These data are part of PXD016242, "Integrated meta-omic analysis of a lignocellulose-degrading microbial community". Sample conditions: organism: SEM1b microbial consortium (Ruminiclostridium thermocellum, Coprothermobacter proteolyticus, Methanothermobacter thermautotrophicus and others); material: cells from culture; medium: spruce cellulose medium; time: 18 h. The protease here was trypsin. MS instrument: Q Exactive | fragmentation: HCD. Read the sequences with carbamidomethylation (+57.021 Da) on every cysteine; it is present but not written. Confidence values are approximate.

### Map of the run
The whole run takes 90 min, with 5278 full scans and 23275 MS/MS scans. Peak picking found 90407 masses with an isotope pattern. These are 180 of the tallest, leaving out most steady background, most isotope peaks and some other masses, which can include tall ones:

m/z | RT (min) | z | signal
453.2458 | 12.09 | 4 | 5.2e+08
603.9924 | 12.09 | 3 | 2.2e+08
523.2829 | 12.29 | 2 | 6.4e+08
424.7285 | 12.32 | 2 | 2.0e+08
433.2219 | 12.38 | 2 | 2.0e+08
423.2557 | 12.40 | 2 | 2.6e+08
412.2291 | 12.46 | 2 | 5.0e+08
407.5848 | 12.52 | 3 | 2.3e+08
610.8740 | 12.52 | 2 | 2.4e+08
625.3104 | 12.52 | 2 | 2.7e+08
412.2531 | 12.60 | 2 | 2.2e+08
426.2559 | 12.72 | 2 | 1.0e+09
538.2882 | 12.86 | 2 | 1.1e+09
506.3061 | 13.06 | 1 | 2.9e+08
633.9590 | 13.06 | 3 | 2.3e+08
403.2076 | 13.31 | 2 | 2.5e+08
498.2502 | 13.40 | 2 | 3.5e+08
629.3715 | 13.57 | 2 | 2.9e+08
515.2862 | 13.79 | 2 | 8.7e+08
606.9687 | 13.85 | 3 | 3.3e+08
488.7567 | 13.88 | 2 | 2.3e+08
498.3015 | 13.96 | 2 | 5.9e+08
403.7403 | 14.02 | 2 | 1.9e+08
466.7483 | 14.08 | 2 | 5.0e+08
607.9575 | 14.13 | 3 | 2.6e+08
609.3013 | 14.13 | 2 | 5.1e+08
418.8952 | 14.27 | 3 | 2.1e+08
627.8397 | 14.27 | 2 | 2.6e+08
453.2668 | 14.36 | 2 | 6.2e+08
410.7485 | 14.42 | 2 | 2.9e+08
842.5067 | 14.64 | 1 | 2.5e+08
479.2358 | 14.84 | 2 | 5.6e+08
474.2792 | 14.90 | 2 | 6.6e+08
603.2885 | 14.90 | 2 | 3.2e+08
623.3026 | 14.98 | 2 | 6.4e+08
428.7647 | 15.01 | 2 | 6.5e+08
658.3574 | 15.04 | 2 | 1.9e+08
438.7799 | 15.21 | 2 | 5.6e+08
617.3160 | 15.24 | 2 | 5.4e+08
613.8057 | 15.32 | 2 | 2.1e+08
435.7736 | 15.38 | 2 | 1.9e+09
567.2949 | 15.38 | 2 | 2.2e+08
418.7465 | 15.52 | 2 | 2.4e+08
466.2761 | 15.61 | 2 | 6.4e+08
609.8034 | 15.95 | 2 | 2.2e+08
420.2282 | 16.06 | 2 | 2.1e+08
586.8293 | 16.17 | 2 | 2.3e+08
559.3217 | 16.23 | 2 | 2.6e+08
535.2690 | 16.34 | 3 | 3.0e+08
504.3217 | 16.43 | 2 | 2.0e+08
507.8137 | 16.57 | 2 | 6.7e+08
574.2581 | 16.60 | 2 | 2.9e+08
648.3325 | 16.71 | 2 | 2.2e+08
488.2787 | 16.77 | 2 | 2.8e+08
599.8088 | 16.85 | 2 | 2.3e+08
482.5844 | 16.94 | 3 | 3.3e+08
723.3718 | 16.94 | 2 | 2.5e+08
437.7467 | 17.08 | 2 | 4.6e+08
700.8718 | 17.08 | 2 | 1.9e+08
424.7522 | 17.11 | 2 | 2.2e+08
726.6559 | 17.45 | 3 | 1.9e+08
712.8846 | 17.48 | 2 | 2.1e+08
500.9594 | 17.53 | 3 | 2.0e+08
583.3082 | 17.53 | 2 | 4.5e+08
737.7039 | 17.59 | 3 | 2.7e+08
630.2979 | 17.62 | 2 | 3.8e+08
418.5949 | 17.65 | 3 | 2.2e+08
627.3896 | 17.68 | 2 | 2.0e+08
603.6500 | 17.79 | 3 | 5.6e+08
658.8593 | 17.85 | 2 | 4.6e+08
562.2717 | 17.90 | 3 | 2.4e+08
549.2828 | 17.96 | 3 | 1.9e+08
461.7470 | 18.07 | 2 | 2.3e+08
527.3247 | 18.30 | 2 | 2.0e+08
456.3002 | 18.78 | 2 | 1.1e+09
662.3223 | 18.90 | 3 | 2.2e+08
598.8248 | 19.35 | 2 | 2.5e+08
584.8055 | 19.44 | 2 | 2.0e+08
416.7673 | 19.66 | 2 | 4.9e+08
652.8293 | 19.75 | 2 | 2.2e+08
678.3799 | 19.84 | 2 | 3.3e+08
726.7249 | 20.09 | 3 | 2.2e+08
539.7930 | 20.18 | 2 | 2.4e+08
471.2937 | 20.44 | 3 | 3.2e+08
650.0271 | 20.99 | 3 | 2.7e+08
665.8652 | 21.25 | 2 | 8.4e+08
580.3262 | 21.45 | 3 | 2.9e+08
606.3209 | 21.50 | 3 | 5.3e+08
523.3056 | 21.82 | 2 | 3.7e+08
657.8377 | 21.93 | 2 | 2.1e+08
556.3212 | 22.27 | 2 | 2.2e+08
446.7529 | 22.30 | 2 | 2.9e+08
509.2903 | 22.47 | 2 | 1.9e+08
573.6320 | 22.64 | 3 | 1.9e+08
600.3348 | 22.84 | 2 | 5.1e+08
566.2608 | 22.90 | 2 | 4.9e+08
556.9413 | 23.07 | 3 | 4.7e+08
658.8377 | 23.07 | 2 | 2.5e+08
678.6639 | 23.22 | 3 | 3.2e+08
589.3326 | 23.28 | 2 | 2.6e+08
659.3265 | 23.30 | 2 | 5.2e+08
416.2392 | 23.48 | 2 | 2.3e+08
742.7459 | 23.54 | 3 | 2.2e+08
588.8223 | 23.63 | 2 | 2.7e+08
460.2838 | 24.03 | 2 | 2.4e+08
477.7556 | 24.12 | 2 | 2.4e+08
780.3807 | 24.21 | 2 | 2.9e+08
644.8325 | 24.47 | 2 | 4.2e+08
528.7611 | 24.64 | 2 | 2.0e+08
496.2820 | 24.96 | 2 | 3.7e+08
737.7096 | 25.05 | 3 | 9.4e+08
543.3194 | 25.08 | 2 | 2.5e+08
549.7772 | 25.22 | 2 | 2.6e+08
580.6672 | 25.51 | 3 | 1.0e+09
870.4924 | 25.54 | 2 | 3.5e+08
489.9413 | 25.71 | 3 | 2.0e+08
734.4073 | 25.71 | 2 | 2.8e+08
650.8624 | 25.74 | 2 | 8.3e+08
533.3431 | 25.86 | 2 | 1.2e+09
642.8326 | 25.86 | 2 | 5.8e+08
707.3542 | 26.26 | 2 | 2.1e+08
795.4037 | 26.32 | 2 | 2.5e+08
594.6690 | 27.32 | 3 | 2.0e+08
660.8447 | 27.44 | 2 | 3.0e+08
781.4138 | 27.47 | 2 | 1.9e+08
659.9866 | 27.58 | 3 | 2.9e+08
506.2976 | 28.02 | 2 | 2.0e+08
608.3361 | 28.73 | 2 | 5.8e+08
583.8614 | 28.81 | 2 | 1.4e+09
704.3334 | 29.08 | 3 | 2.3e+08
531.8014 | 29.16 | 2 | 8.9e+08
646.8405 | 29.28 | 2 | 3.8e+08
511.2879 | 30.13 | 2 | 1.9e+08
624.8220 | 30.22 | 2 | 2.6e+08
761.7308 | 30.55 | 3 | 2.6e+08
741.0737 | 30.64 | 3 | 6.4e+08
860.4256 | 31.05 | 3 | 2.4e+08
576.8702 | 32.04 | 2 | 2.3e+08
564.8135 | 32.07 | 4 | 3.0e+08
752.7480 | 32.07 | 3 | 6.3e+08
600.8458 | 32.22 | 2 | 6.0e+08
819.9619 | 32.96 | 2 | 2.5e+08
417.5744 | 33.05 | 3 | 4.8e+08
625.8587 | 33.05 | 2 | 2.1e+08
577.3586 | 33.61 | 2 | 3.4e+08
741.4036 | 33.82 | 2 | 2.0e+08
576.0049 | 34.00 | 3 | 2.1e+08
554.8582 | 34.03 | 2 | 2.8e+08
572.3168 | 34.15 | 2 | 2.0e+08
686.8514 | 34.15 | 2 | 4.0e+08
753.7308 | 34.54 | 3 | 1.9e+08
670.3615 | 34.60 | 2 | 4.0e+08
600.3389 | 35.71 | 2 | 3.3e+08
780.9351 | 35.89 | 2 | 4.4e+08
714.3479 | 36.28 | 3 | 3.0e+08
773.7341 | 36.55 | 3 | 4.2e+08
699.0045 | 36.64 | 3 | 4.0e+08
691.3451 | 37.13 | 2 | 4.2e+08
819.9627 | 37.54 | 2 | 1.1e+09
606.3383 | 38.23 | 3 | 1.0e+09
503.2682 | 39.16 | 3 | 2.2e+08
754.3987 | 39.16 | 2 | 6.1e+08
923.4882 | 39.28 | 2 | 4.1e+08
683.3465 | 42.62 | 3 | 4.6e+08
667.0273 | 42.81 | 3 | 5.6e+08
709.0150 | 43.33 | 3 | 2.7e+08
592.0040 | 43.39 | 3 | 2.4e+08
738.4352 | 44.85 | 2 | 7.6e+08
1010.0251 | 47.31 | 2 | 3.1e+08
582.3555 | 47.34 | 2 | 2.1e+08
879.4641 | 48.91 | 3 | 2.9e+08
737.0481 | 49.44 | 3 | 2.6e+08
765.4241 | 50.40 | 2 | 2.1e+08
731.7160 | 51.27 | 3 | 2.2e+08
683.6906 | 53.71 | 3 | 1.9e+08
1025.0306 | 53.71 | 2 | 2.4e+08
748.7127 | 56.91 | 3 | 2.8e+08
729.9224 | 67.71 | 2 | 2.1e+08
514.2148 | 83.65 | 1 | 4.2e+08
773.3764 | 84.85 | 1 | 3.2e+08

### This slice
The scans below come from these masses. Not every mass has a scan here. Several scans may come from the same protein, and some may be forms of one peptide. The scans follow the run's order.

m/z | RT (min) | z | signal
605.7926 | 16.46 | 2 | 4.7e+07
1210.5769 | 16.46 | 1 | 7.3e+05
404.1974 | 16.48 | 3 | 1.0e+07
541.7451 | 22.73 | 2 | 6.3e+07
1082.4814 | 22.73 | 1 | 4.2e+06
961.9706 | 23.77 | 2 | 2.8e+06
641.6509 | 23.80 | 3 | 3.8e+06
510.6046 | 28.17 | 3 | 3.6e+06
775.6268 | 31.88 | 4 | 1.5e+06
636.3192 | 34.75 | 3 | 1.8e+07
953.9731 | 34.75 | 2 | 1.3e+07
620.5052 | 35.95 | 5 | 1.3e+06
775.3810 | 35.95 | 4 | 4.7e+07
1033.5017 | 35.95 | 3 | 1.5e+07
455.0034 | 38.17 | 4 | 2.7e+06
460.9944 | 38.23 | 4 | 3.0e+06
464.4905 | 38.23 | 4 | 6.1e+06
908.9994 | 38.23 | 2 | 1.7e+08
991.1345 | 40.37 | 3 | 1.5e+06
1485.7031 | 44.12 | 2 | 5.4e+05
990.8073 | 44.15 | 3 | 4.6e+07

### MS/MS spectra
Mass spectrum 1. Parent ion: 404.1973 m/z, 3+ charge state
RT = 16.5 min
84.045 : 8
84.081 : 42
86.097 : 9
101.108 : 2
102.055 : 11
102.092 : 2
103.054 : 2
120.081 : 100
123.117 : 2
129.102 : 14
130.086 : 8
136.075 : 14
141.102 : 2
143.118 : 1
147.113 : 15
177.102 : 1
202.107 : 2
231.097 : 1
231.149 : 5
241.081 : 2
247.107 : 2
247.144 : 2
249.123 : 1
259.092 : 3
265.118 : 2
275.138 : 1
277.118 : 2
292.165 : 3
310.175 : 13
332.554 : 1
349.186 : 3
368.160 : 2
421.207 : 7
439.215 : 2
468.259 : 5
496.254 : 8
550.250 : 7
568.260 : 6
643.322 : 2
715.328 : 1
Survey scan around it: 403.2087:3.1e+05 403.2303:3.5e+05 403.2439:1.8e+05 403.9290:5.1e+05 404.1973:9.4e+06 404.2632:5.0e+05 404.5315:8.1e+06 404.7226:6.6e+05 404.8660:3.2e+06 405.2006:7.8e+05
Ion assignments:
147.113 → y1
310.175 → y2
439.215 → y3
568.260 → y4
715.328 → y5
292.165 → b2
349.186 → b3
496.254 → b4
643.322 → b5
129.102 → y1-H2O
130.086 → y1-NH3
421.207 → y3-H2O
550.250 → y4-H2O
275.138 → b2-NH3
101.108 → a1
468.259 → a4
231.097 → int(EE-CO)
241.081 → int(EE-H2O)
249.123 → int(FE-CO)
259.092 → int(EE)
277.118 → int(FE)
368.160 → int(YGF)
84.045 → E-H2O immonium
84.081 → K-NH3 immonium
102.055 → E immonium
120.081 → F immonium
136.075 → Y immonium
Call: KYGFFEEYK
Probability: 99%
Other candidates: none close

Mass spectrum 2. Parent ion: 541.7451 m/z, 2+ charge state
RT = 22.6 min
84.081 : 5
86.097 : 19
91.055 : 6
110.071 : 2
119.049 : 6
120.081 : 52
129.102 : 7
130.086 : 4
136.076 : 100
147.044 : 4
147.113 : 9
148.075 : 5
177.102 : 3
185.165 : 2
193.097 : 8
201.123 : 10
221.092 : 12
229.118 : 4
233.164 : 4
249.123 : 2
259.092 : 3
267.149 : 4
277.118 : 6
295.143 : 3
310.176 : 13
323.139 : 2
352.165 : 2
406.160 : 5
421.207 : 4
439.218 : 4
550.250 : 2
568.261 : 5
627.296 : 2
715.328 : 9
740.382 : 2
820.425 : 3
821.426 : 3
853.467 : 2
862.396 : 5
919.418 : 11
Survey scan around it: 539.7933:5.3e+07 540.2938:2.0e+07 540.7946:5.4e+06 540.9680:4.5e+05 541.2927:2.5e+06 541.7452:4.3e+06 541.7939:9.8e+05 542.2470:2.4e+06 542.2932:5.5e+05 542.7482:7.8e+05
Relative to scan 1, the neutral mass is about 128.09 Da lighter. The peaks in common include scan 1's y1, y2, y3, y4 and y5. Shifted by that mass: that scan's b3 to 221.092 (b2 here).
Ion assignments:
147.113 → y1
310.176 → y2
439.218 → y3
568.261 → y4
715.328 → y5
862.396 → y6
919.418 → y7
221.092 → b2
129.102 → y1-H2O
130.086 → y1-NH3
421.207 → y3-H2O
550.250 → y4-H2O
193.097 → a2
249.123 → int(FE-CO)
259.092 → int(EE)
267.149 → int(FF-CO)
277.118 → int(FE)
295.143 → int(FF)
352.165 → int(GFF)
406.160 → int(FEE)
84.081 → K-NH3 immonium
120.081 → F immonium
136.076 → Y immonium
Call: YGFFEEYK
Probability: 99%
Other candidates: none close

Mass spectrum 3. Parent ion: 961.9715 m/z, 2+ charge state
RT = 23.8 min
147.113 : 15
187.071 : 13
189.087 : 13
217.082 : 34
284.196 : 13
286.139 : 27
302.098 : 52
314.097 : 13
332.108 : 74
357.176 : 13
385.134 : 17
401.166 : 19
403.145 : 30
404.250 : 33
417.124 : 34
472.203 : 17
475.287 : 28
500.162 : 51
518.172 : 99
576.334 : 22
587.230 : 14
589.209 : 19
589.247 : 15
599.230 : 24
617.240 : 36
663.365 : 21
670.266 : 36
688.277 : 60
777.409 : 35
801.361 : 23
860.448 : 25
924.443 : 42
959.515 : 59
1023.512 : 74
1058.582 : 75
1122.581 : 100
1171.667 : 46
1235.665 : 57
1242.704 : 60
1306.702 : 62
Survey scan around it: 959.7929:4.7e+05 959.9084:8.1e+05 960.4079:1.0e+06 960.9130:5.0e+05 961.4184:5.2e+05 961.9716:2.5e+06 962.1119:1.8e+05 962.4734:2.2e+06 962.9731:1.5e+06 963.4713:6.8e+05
Ion assignments:
147.113 → y1
404.250 → y4
475.287 → y5
576.334 → y6
663.365 → y7
777.409 → y8
924.443 → y9
1023.512 → y10
1122.581 → y11
1235.665 → y12
1306.702 → y13
217.082 → b2
332.108 → b3
403.145 → b4
518.172 → b5
617.240 → b6
688.277 → b7
801.361 → b8
860.448 → y9-CH4SO
959.515 → y10-CH4SO
1058.582 → y11-CH4SO
1171.667 → y12-CH4SO
1242.704 → y13-CH4SO
314.097 → b3-H2O
385.134 → b4-H2O
500.162 → b5-H2O
599.230 → b6-H2O
670.266 → b7-H2O
189.087 → a2
589.247 → a6
187.071 → int(DA)
284.196 → int(VAI)
286.139 → int(ADV)
302.098 → int(DDA)
357.176 → int(ADVA)
401.166 → int(DADV)
417.124 → int(DDAD)
Call: TDDADVAIVVM[Oxidation]NSTAGTVK
Probability: 99%
Other candidates: none close

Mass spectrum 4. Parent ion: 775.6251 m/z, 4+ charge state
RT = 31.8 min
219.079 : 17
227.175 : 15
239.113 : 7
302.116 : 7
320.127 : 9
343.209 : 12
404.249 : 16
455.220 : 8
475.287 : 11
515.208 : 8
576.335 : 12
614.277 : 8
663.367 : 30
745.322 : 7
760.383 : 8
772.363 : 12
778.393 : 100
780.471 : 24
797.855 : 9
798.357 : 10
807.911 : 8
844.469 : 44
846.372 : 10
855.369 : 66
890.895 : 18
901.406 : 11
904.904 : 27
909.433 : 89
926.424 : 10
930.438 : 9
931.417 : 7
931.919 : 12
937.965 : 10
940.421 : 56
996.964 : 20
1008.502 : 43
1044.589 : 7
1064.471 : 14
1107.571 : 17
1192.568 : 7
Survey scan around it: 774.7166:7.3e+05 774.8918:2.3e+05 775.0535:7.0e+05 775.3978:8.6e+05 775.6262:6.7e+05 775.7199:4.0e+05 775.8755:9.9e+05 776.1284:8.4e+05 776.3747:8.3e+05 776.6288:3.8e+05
Against scan 3, the neutral mass is about 1176.54 Da heavier. The peaks in common include that scan's y4, y5, y6 and y7.
Ion assignments:
404.249 → y4
475.287 → y5
576.335 → y6
663.367 → y7
778.393 → y8
909.433 → y9
455.220 → y9^2+
1008.502 → y10
1107.571 → y11
772.363 → b6
901.406 → b7
1064.471 → b8
1192.568 → b9
797.855 → b13^2+
855.369 → b14^2+
904.904 → b15^2+
940.421 → b16^2+
996.964 → b17^2+
760.383 → y8-H2O
846.372 → b14-H2O^2+
931.417 → b16-H2O^2+
798.357 → b13^2+ isotope
931.919 → b16-H2O^2+ isotope
Call: KYGFFEEYKTDDADVAIVVMN[Deamidated]STAGTVK
Probability: 99%
Other candidates: none close

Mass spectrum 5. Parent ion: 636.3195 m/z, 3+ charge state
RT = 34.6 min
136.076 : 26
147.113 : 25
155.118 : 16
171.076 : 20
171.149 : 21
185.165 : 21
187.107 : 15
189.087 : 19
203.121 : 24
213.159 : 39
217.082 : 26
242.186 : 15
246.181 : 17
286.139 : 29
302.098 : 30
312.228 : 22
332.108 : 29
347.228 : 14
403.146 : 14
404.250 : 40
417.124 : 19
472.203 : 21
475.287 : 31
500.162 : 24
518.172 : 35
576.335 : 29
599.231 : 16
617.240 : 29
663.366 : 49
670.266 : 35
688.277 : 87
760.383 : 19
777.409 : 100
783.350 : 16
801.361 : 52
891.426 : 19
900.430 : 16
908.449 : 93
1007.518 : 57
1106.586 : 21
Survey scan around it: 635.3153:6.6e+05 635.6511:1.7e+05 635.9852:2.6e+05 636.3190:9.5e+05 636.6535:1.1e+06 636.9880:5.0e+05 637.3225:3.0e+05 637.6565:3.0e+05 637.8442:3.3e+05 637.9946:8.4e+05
Compared with scan 3, this peptide measures about 15.99 Da lighter. Shared peaks include scan 3's b7, b8, y1, y4, y5, y6, y7 and y8. Moved by the same mass: that scan's y9 to 908.449, y10 to 1007.518, y11 to 1106.586.
Ion assignments:
147.113 → y1
246.181 → y2
347.228 → y3
404.250 → y4
475.287 → y5
576.335 → y6
663.366 → y7
777.409 → y8
908.449 → y9
1007.518 → y10
1106.586 → y11
217.082 → b2
332.108 → b3
403.146 → b4
518.172 → b5
617.240 → b6
688.277 → b7
801.361 → b8
900.430 → b9
760.383 → y8-NH3
891.426 → y9-NH3
500.162 → b5-H2O
599.231 → b6-H2O
670.266 → b7-H2O
783.350 → b8-H2O
189.087 → a2
185.165 → int(IV-CO)
213.159 → int(IV)
286.139 → int(ADV)
302.098 → int(DDA)
312.228 → int(IVV)
417.124 → int(DDAD)
Call: TDDADVAIVVMNSTAGTVK
Probability: 99%
Other candidates: none close

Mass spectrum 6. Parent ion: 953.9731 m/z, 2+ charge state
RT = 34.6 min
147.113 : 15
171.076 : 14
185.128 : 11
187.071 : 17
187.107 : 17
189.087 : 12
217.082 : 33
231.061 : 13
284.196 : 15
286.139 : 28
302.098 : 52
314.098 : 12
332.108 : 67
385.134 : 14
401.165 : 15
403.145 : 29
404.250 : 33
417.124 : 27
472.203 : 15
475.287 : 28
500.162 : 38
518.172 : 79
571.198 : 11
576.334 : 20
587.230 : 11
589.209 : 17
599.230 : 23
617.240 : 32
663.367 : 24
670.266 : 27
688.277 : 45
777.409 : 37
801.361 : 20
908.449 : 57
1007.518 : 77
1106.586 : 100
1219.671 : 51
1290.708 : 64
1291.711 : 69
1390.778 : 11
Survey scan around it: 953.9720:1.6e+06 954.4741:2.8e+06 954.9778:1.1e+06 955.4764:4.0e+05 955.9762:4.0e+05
Same neutral mass as scan 5, at another charge and at about the same time. Recurring here: that scan's y4, y5, y6, y7, y8, y9, y10 and y11.
Ion assignments:
147.113 → y1
404.250 → y4
475.287 → y5
576.334 → y6
663.367 → y7
777.409 → y8
908.449 → y9
1007.518 → y10
1106.586 → y11
1219.671 → y12
1290.708 → y13
217.082 → b2
332.108 → b3
403.145 → b4
518.172 → b5
617.240 → b6
688.277 → b7
801.361 → b8
314.098 → b3-H2O
385.134 → b4-H2O
500.162 → b5-H2O
599.230 → b6-H2O
670.266 → b7-H2O
189.087 → a2
185.128 → int(AI)
187.071 → int(DA)
231.061 → int(DD)
284.196 → int(VAI)
286.139 → int(ADV)
302.098 → int(DDA)
401.165 → int(DADV)
417.124 → int(DDAD)
1291.711 → y13 isotope
Call: TDDADVAIVVMNSTAGTVK
Probability: 99%
Other candidates: none close

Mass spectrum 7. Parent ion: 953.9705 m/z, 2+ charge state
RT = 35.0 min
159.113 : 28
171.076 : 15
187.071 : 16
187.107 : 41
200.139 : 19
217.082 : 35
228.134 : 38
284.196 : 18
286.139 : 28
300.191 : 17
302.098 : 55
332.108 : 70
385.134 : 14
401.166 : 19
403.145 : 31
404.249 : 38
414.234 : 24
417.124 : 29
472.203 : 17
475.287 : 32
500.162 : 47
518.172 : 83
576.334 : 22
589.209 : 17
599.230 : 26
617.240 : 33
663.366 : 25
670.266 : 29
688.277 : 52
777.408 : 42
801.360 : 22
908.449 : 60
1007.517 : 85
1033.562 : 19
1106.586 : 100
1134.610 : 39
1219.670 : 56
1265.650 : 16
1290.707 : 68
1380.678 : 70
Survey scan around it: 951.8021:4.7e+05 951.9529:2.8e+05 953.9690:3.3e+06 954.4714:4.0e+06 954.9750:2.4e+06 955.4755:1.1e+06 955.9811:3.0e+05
Same precursor as scan 6 and at about the same time. The peaks in common include scan 6's y6, y7, y8, y9, y10, y11, y12 and y13.
Ion assignments:
404.249 → y4
475.287 → y5
576.334 → y6
663.366 → y7
777.408 → y8
908.449 → y9
1007.517 → y10
1106.586 → y11
1219.670 → y12
1290.707 → y13
217.082 → b2
332.108 → b3
403.145 → b4
518.172 → b5
617.240 → b6
688.277 → b7
801.360 → b8
385.134 → b4-H2O
500.162 → b5-H2O
599.230 → b6-H2O
670.266 → b7-H2O
187.071 → int(DA)
284.196 → int(VAI)
286.139 → int(ADV)
302.098 → int(DDA)
401.166 → int(DADV)
417.124 → int(DDAD)
Call: TDDADVAIVVMNSTAGTVK
Probability: 99%
Other candidates: none close

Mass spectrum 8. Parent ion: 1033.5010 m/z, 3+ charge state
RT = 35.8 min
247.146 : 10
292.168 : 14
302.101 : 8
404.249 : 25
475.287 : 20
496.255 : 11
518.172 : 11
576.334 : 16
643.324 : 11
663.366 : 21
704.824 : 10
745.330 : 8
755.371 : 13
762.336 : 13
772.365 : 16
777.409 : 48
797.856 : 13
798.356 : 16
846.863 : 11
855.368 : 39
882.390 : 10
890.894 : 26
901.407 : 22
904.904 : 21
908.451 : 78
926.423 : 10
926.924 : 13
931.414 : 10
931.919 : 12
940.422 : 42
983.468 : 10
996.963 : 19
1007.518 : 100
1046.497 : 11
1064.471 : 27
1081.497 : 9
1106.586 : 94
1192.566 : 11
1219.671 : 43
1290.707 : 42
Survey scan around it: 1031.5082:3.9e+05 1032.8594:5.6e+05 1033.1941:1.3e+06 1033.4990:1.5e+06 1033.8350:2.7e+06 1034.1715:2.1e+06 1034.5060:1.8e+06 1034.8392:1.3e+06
Against scan 4, this peptide measures about 0.99 Da lighter. Recurring here: that scan's b14^2+, b15^2+, b16^2+, b17^2+, y4, y5, y6 and y7. Moved by the same mass: that scan's y8 to 777.409, y9 to 908.451, y10 to 1007.518, y11 to 1106.586.
Ion assignments:
404.249 → y4
475.287 → y5
576.334 → y6
663.366 → y7
777.409 → y8
908.451 → y9
1007.518 → y10
1106.586 → y11
1219.671 → y12
1290.707 → y13
292.168 → b2
496.255 → b4
643.324 → b5
772.365 → b6
901.407 → b7
1064.471 → b8
1192.566 → b9
704.824 → b11^2+
762.336 → b12^2+
797.856 → b13^2+
855.368 → b14^2+
904.904 → b15^2+
940.422 → b16^2+
996.963 → b17^2+
1046.497 → b18^2+
846.863 → b14-NH3^2+
931.414 → b16-H2O^2+
798.356 → b13^2+ isotope
931.919 → b16-H2O^2+ isotope
Call: KYGFFEEYKTDDADVAIVVMNSTAGTVK
Probability: 99%
Other candidates: none close

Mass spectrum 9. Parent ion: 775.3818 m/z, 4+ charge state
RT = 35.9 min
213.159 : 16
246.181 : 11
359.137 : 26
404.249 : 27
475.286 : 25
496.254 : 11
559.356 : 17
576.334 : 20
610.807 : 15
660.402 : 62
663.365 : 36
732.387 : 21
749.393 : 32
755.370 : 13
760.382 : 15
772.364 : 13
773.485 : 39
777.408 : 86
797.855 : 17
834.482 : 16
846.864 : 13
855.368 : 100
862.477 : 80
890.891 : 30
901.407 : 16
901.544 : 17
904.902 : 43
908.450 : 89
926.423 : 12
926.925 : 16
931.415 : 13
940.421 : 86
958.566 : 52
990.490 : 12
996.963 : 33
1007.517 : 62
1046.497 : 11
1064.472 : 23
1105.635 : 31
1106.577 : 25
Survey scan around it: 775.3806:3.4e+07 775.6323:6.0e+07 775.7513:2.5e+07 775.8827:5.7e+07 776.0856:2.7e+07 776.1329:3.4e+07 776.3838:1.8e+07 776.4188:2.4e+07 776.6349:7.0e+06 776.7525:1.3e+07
Same neutral mass as scan 8, in a different charge state and at about the same time. Shared peaks include scan 8's y4, y5, y6, y7, y8, y9, y10 and y11.
Ion assignments:
246.181 → y2
404.249 → y4
475.286 → y5
576.334 → y6
663.365 → y7
777.408 → y8
908.450 → y9
1007.517 → y10
1106.577 → y11
496.254 → b4
772.364 → b6
901.407 → b7
1064.472 → b8
797.855 → b13^2+
855.368 → b14^2+
904.902 → b15^2+
940.421 → b16^2+
996.963 → b17^2+
1046.497 → b18^2+
760.382 → y8-NH3
990.490 → y10-NH3
931.415 → b16-H2O^2+
Call: KYGFFEEYKTDDADVAIVVMNSTAGTVK
Probability: 99%
Other candidates: none close
Likely co-fragmented peptide: VIVAHDNIPNM[Oxidation]FGQITSLIAR [z=3] - b2 213.159, y5 559.356, y6 660.402, b7 749.393, y7 773.485, b8 862.477, y8 901.544, y9 958.566, y10 1105.635

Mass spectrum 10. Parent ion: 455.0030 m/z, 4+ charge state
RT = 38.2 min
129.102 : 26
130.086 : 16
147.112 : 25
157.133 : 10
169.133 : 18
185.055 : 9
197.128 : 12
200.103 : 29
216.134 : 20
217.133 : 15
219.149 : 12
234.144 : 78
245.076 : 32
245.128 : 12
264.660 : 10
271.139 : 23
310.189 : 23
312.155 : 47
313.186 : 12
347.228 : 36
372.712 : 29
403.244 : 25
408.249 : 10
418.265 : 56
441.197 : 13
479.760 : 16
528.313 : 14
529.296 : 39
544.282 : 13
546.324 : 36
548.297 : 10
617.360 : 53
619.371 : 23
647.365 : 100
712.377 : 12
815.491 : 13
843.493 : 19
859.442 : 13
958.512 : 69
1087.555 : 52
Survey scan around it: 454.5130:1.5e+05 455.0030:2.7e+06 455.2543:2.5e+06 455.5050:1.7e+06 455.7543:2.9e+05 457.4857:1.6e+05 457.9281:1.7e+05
Ion assignments:
147.112 → y1
234.144 → y2
347.228 → y3
418.265 → y4
546.324 → y5
617.360 → y6
403.244 → b3
647.365 → b5
372.712 → b6^2+
843.493 → b7
958.512 → b8
479.760 → b8^2+
1087.555 → b9
544.282 → b9^2+
129.102 → y1-H2O
130.086 → y1-NH3
216.134 → y2-H2O
528.313 → y5-H2O
529.296 → y5-NH3
264.660 → y5-H2O^2+
219.149 → a2
619.371 → a5
815.491 → a7
169.133 → int(PV-CO)
197.128 → int(PV)
200.103 → int(AQ)
217.133 → int(PF-CO)
245.076 → int(DE)
245.128 → int(PF)
271.139 → int(AQA)
312.155 → int(PVD)
313.186 → int(LAQ)
441.197 → int(PVDE)
548.297 → int(FRPF)
Call: VFRPFPVDELAQALSK
Probability: 99%
Other candidates: none close

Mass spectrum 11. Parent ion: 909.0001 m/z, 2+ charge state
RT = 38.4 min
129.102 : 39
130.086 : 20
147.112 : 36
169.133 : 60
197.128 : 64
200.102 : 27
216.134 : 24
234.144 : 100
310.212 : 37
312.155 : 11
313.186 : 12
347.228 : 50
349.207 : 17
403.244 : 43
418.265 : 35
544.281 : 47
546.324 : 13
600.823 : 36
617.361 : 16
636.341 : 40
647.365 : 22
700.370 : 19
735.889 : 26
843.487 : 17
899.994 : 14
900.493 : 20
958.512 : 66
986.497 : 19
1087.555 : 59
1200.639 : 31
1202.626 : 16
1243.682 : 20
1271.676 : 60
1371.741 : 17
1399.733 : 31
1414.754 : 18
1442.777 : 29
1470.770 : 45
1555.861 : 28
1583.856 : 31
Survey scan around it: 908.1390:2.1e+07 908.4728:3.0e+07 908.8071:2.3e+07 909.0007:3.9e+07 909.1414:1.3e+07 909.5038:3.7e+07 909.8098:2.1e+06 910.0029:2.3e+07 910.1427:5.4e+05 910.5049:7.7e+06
The same neutral mass as scan 10, in a different charge state and at about the same time. The peaks in common include that scan's b9, b9^2+, y1, y2, y3, y4, y5 and y6.
Ion assignments:
147.112 → y1
234.144 → y2
347.228 → y3
418.265 → y4
546.324 → y5
617.361 → y6
1414.754 → y13
403.244 → b3
647.365 → b5
843.487 → b7
958.512 → b8
1087.555 → b9
544.281 → b9^2+
1200.639 → b10
600.823 → b10^2+
1271.676 → b11
636.341 → b11^2+
1399.733 → b12
700.370 → b12^2+
1470.770 → b13
735.889 → b13^2+
1583.856 → b14
129.102 → y1-H2O
130.086 → y1-NH3
216.134 → y2-H2O
1243.682 → a11
1371.741 → a12
1442.777 → a13
1555.861 → a14
899.994 → precursor-H2O^2+
900.493 → precursor-NH3^2+
169.133 → int(PV-CO)
197.128 → int(PV)
200.102 → int(AQ)
312.155 → int(PVD)
313.186 → int(LAQ)
Call: VFRPFPVDELAQALSK
Probability: 99%
Other candidates: none close

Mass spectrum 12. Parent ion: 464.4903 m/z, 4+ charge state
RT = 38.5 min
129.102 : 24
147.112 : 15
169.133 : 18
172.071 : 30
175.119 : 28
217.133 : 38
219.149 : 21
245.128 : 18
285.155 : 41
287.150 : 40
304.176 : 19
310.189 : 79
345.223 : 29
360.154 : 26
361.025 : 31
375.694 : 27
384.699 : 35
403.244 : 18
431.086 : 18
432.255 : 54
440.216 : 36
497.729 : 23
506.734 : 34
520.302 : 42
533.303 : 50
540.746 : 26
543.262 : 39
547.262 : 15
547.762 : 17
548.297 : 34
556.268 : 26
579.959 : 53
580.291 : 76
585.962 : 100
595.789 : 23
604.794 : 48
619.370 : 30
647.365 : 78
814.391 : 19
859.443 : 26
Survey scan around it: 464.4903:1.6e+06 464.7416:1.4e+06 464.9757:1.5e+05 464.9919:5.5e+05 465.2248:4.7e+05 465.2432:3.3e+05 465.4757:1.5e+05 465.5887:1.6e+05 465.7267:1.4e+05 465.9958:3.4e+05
Ion assignments:
147.112 → y1
506.734 → y9^2+
556.268 → y10^2+
604.794 → y11^2+
585.962 → y15^3+
403.244 → b3
647.365 → b5
129.102 → y1-H2O
440.216 → y8-H2O^2+
497.729 → y9-H2O^2+
547.262 → y10-H2O^2+
595.789 → y11-H2O^2+
219.149 → a2
619.370 → a5
548.297 → int(FRPF)
547.762 → y10-H2O^2+ isotope
Call: VFRPFPVDELAQALSK plus a calcium ion in place of two protons (+37.947 Da), site not determined
Probability: 40%
Other candidates: something unlisted (60%)

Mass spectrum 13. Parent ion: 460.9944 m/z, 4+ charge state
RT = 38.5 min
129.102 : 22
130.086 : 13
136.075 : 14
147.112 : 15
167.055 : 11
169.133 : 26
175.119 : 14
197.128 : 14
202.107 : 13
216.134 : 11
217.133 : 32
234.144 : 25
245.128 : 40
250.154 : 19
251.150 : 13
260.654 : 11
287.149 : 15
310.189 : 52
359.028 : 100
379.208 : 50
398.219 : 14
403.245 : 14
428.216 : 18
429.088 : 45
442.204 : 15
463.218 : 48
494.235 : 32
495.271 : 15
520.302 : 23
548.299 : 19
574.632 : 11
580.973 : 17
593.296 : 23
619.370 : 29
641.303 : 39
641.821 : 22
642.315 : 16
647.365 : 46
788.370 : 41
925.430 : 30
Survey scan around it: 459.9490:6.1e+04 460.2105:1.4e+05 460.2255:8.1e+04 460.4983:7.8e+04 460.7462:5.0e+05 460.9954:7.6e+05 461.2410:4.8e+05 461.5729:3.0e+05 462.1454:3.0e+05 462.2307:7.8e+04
Ion assignments:
147.112 → y1
234.144 → y2
403.245 → b3
647.365 → b5
129.102 → y1-H2O
130.086 → y1-NH3
216.134 → y2-H2O
619.370 → a5
Call: VFRPFPVDELAQALSK, carrying an aluminium ion in place of three protons (+23.958 Da) at an undetermined site
Probability: 40%
Other candidates: something unlisted (60%)

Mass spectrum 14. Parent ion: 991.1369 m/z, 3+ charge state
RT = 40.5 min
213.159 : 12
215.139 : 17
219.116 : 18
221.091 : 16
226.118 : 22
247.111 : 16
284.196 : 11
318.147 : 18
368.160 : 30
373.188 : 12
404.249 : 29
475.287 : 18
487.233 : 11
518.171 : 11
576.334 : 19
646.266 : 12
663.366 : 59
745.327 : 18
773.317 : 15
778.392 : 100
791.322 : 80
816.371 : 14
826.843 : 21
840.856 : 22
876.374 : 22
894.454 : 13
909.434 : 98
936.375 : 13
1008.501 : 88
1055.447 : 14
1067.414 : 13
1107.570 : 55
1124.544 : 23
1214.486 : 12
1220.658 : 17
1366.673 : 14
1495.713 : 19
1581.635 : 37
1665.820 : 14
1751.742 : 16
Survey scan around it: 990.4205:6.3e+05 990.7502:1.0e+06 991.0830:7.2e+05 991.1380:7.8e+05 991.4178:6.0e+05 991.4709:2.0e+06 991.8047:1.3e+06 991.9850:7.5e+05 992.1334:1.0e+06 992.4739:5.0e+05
Against scan 4, the neutral mass is about 128.08 Da lighter. Recurring here: that scan's y4, y5, y6, y7, y8, y9, y10 and y11. Moved by the same mass, divided by the ion's charge: scan 4's b7 to 773.317 (b6 here), b8 to 936.375 (b7 here), b14^2+ to 791.322 (b13^2+ here), b15^2+ to 840.856 (b14^2+ here), b16^2+ to 876.374 (b15^2+ here).
Ion assignments:
404.249 → y4
475.287 → y5
576.334 → y6
663.366 → y7
778.392 → y8
909.434 → y9
1008.501 → y10
1107.570 → y11
1220.658 → y12
221.091 → b2
368.160 → b3
773.317 → b6
936.375 → b7
1581.635 → b13
791.322 → b13^2+
840.856 → b14^2+
1751.742 → b15
876.374 → b15^2+
213.159 → int(IV)
284.196 → int(VAI)
Call: YGFFEEYKTDDADVAIVVMN[Deamidated]STAGTVK
Probability: 99%
Other candidates: none close

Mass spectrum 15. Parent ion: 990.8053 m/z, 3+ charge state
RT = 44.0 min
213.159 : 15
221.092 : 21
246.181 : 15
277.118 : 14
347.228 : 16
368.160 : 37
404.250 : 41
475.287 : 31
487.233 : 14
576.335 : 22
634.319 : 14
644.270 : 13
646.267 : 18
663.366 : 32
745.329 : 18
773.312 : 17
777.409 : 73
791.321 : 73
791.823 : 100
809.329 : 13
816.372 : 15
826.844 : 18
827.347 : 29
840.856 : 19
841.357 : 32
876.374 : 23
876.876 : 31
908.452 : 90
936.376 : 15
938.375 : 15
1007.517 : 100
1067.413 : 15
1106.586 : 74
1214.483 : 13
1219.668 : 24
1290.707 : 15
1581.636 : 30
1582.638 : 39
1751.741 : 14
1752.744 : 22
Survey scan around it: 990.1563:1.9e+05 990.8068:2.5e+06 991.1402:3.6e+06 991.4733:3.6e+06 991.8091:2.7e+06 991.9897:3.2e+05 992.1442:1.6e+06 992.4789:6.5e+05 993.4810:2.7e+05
Compared with scan 14, the neutral mass is about 0.99 Da lighter. Shared peaks include that scan's b13^2+, b14^2+, b15, b15^2+, y4, y5, y6 and y7. Moved by the same mass: that scan's y8 to 777.409, y9 to 908.452, y10 to 1007.517, y11 to 1106.586, y12 to 1219.668.
Ion assignments:
246.181 → y2
347.228 → y3
404.250 → y4
475.287 → y5
576.335 → y6
663.366 → y7
777.409 → y8
908.452 → y9
1007.517 → y10
1106.586 → y11
1219.668 → y12
1290.707 → y13
221.092 → b2
368.160 → b3
644.270 → b5
773.312 → b6
936.376 → b7
1581.636 → b13
791.321 → b13^2+
840.856 → b14^2+
1751.741 → b15
876.374 → b15^2+
213.159 → int(IV)
277.118 → int(FE)
791.823 → b13^2+ isotope
841.357 → b14^2+ isotope
876.876 → b15^2+ isotope
1582.638 → b13 isotope
1752.744 → b15 isotope
Call: YGFFEEYKTDDADVAIVVMNSTAGTVK
Probability: 99%
Other candidates: none close

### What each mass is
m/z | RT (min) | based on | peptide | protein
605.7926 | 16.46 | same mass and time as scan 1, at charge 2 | KYGFFEEYK | Pyruvate flavodoxin/ferredoxin oxidoreductase domain protein (A3DI15)
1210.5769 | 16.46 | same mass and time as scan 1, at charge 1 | KYGFFEEYK | Pyruvate flavodoxin/ferredoxin oxidoreductase domain protein (A3DI15)
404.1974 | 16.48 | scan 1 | KYGFFEEYK | Pyruvate flavodoxin/ferredoxin oxidoreductase domain protein (A3DI15)
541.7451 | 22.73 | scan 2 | YGFFEEYK | Pyruvate flavodoxin/ferredoxin oxidoreductase domain protein (A3DI15)
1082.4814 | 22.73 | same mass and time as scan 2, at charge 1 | YGFFEEYK | Pyruvate flavodoxin/ferredoxin oxidoreductase domain protein (A3DI15)
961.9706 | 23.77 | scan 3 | TDDADVAIVVM[Oxidation]NSTAGTVK | Pyruvate flavodoxin/ferredoxin oxidoreductase domain protein (A3DI15)
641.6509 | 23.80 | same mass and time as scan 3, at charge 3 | TDDADVAIVVM[Oxidation]NSTAGTVK | Pyruvate flavodoxin/ferredoxin oxidoreductase domain protein (A3DI15)
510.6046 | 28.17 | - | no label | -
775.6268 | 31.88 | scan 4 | KYGFFEEYKTDDADVAIVVMN[Deamidated]STAGTVK | Pyruvate flavodoxin/ferredoxin oxidoreductase domain protein (A3DI15)
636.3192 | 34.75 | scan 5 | TDDADVAIVVMNSTAGTVK | Pyruvate flavodoxin/ferredoxin oxidoreductase domain protein (A3DI15)
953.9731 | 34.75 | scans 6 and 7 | TDDADVAIVVMNSTAGTVK | Pyruvate flavodoxin/ferredoxin oxidoreductase domain protein (A3DI15)
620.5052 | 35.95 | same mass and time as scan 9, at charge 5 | KYGFFEEYKTDDADVAIVVMNSTAGTVK | Pyruvate flavodoxin/ferredoxin oxidoreductase domain protein (A3DI15)
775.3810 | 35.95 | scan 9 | KYGFFEEYKTDDADVAIVVMNSTAGTVK | Pyruvate flavodoxin/ferredoxin oxidoreductase domain protein (A3DI15)
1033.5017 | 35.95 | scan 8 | KYGFFEEYKTDDADVAIVVMNSTAGTVK | Pyruvate flavodoxin/ferredoxin oxidoreductase domain protein (A3DI15)
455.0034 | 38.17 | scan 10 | VFRPFPVDELAQALSK | Pyruvate flavodoxin/ferredoxin oxidoreductase domain protein (A3DI15)
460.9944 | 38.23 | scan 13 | VFRPFPVDELAQALSK with an aluminium ion in place of three protons (+23.958 Da); the site is not settled (only a guess) | Pyruvate flavodoxin/ferredoxin oxidoreductase domain protein (A3DI15), if the peptide is right
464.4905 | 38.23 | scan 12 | VFRPFPVDELAQALSK + a calcium ion in place of two protons (+37.947 Da) (site open) (only a guess) | Pyruvate flavodoxin/ferredoxin oxidoreductase domain protein (A3DI15), if the peptide is right
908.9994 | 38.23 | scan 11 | VFRPFPVDELAQALSK | Pyruvate flavodoxin/ferredoxin oxidoreductase domain protein (A3DI15)
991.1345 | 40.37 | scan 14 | YGFFEEYKTDDADVAIVVMN[Deamidated]STAGTVK | Pyruvate flavodoxin/ferredoxin oxidoreductase domain protein (A3DI15)
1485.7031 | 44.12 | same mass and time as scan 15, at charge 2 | YGFFEEYKTDDADVAIVVMNSTAGTVK | Pyruvate flavodoxin/ferredoxin oxidoreductase domain protein (A3DI15)
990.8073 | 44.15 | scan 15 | YGFFEEYKTDDADVAIVVMNSTAGTVK | Pyruvate flavodoxin/ferredoxin oxidoreductase domain protein (A3DI15)

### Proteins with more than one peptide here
- Scans 1, 2, 3, 4, 5, 6, 7, 8, 9, 10, 11, 14 and 15: 6 peptides of Pyruvate flavodoxin/ferredoxin oxidoreductase domain protein (Cthe_2392, A3DI15, Acetivibrio thermocellus). These scans cover residues 250-277 and 297-312 of its 394 residues. Scans 12 and 13 may belong here too.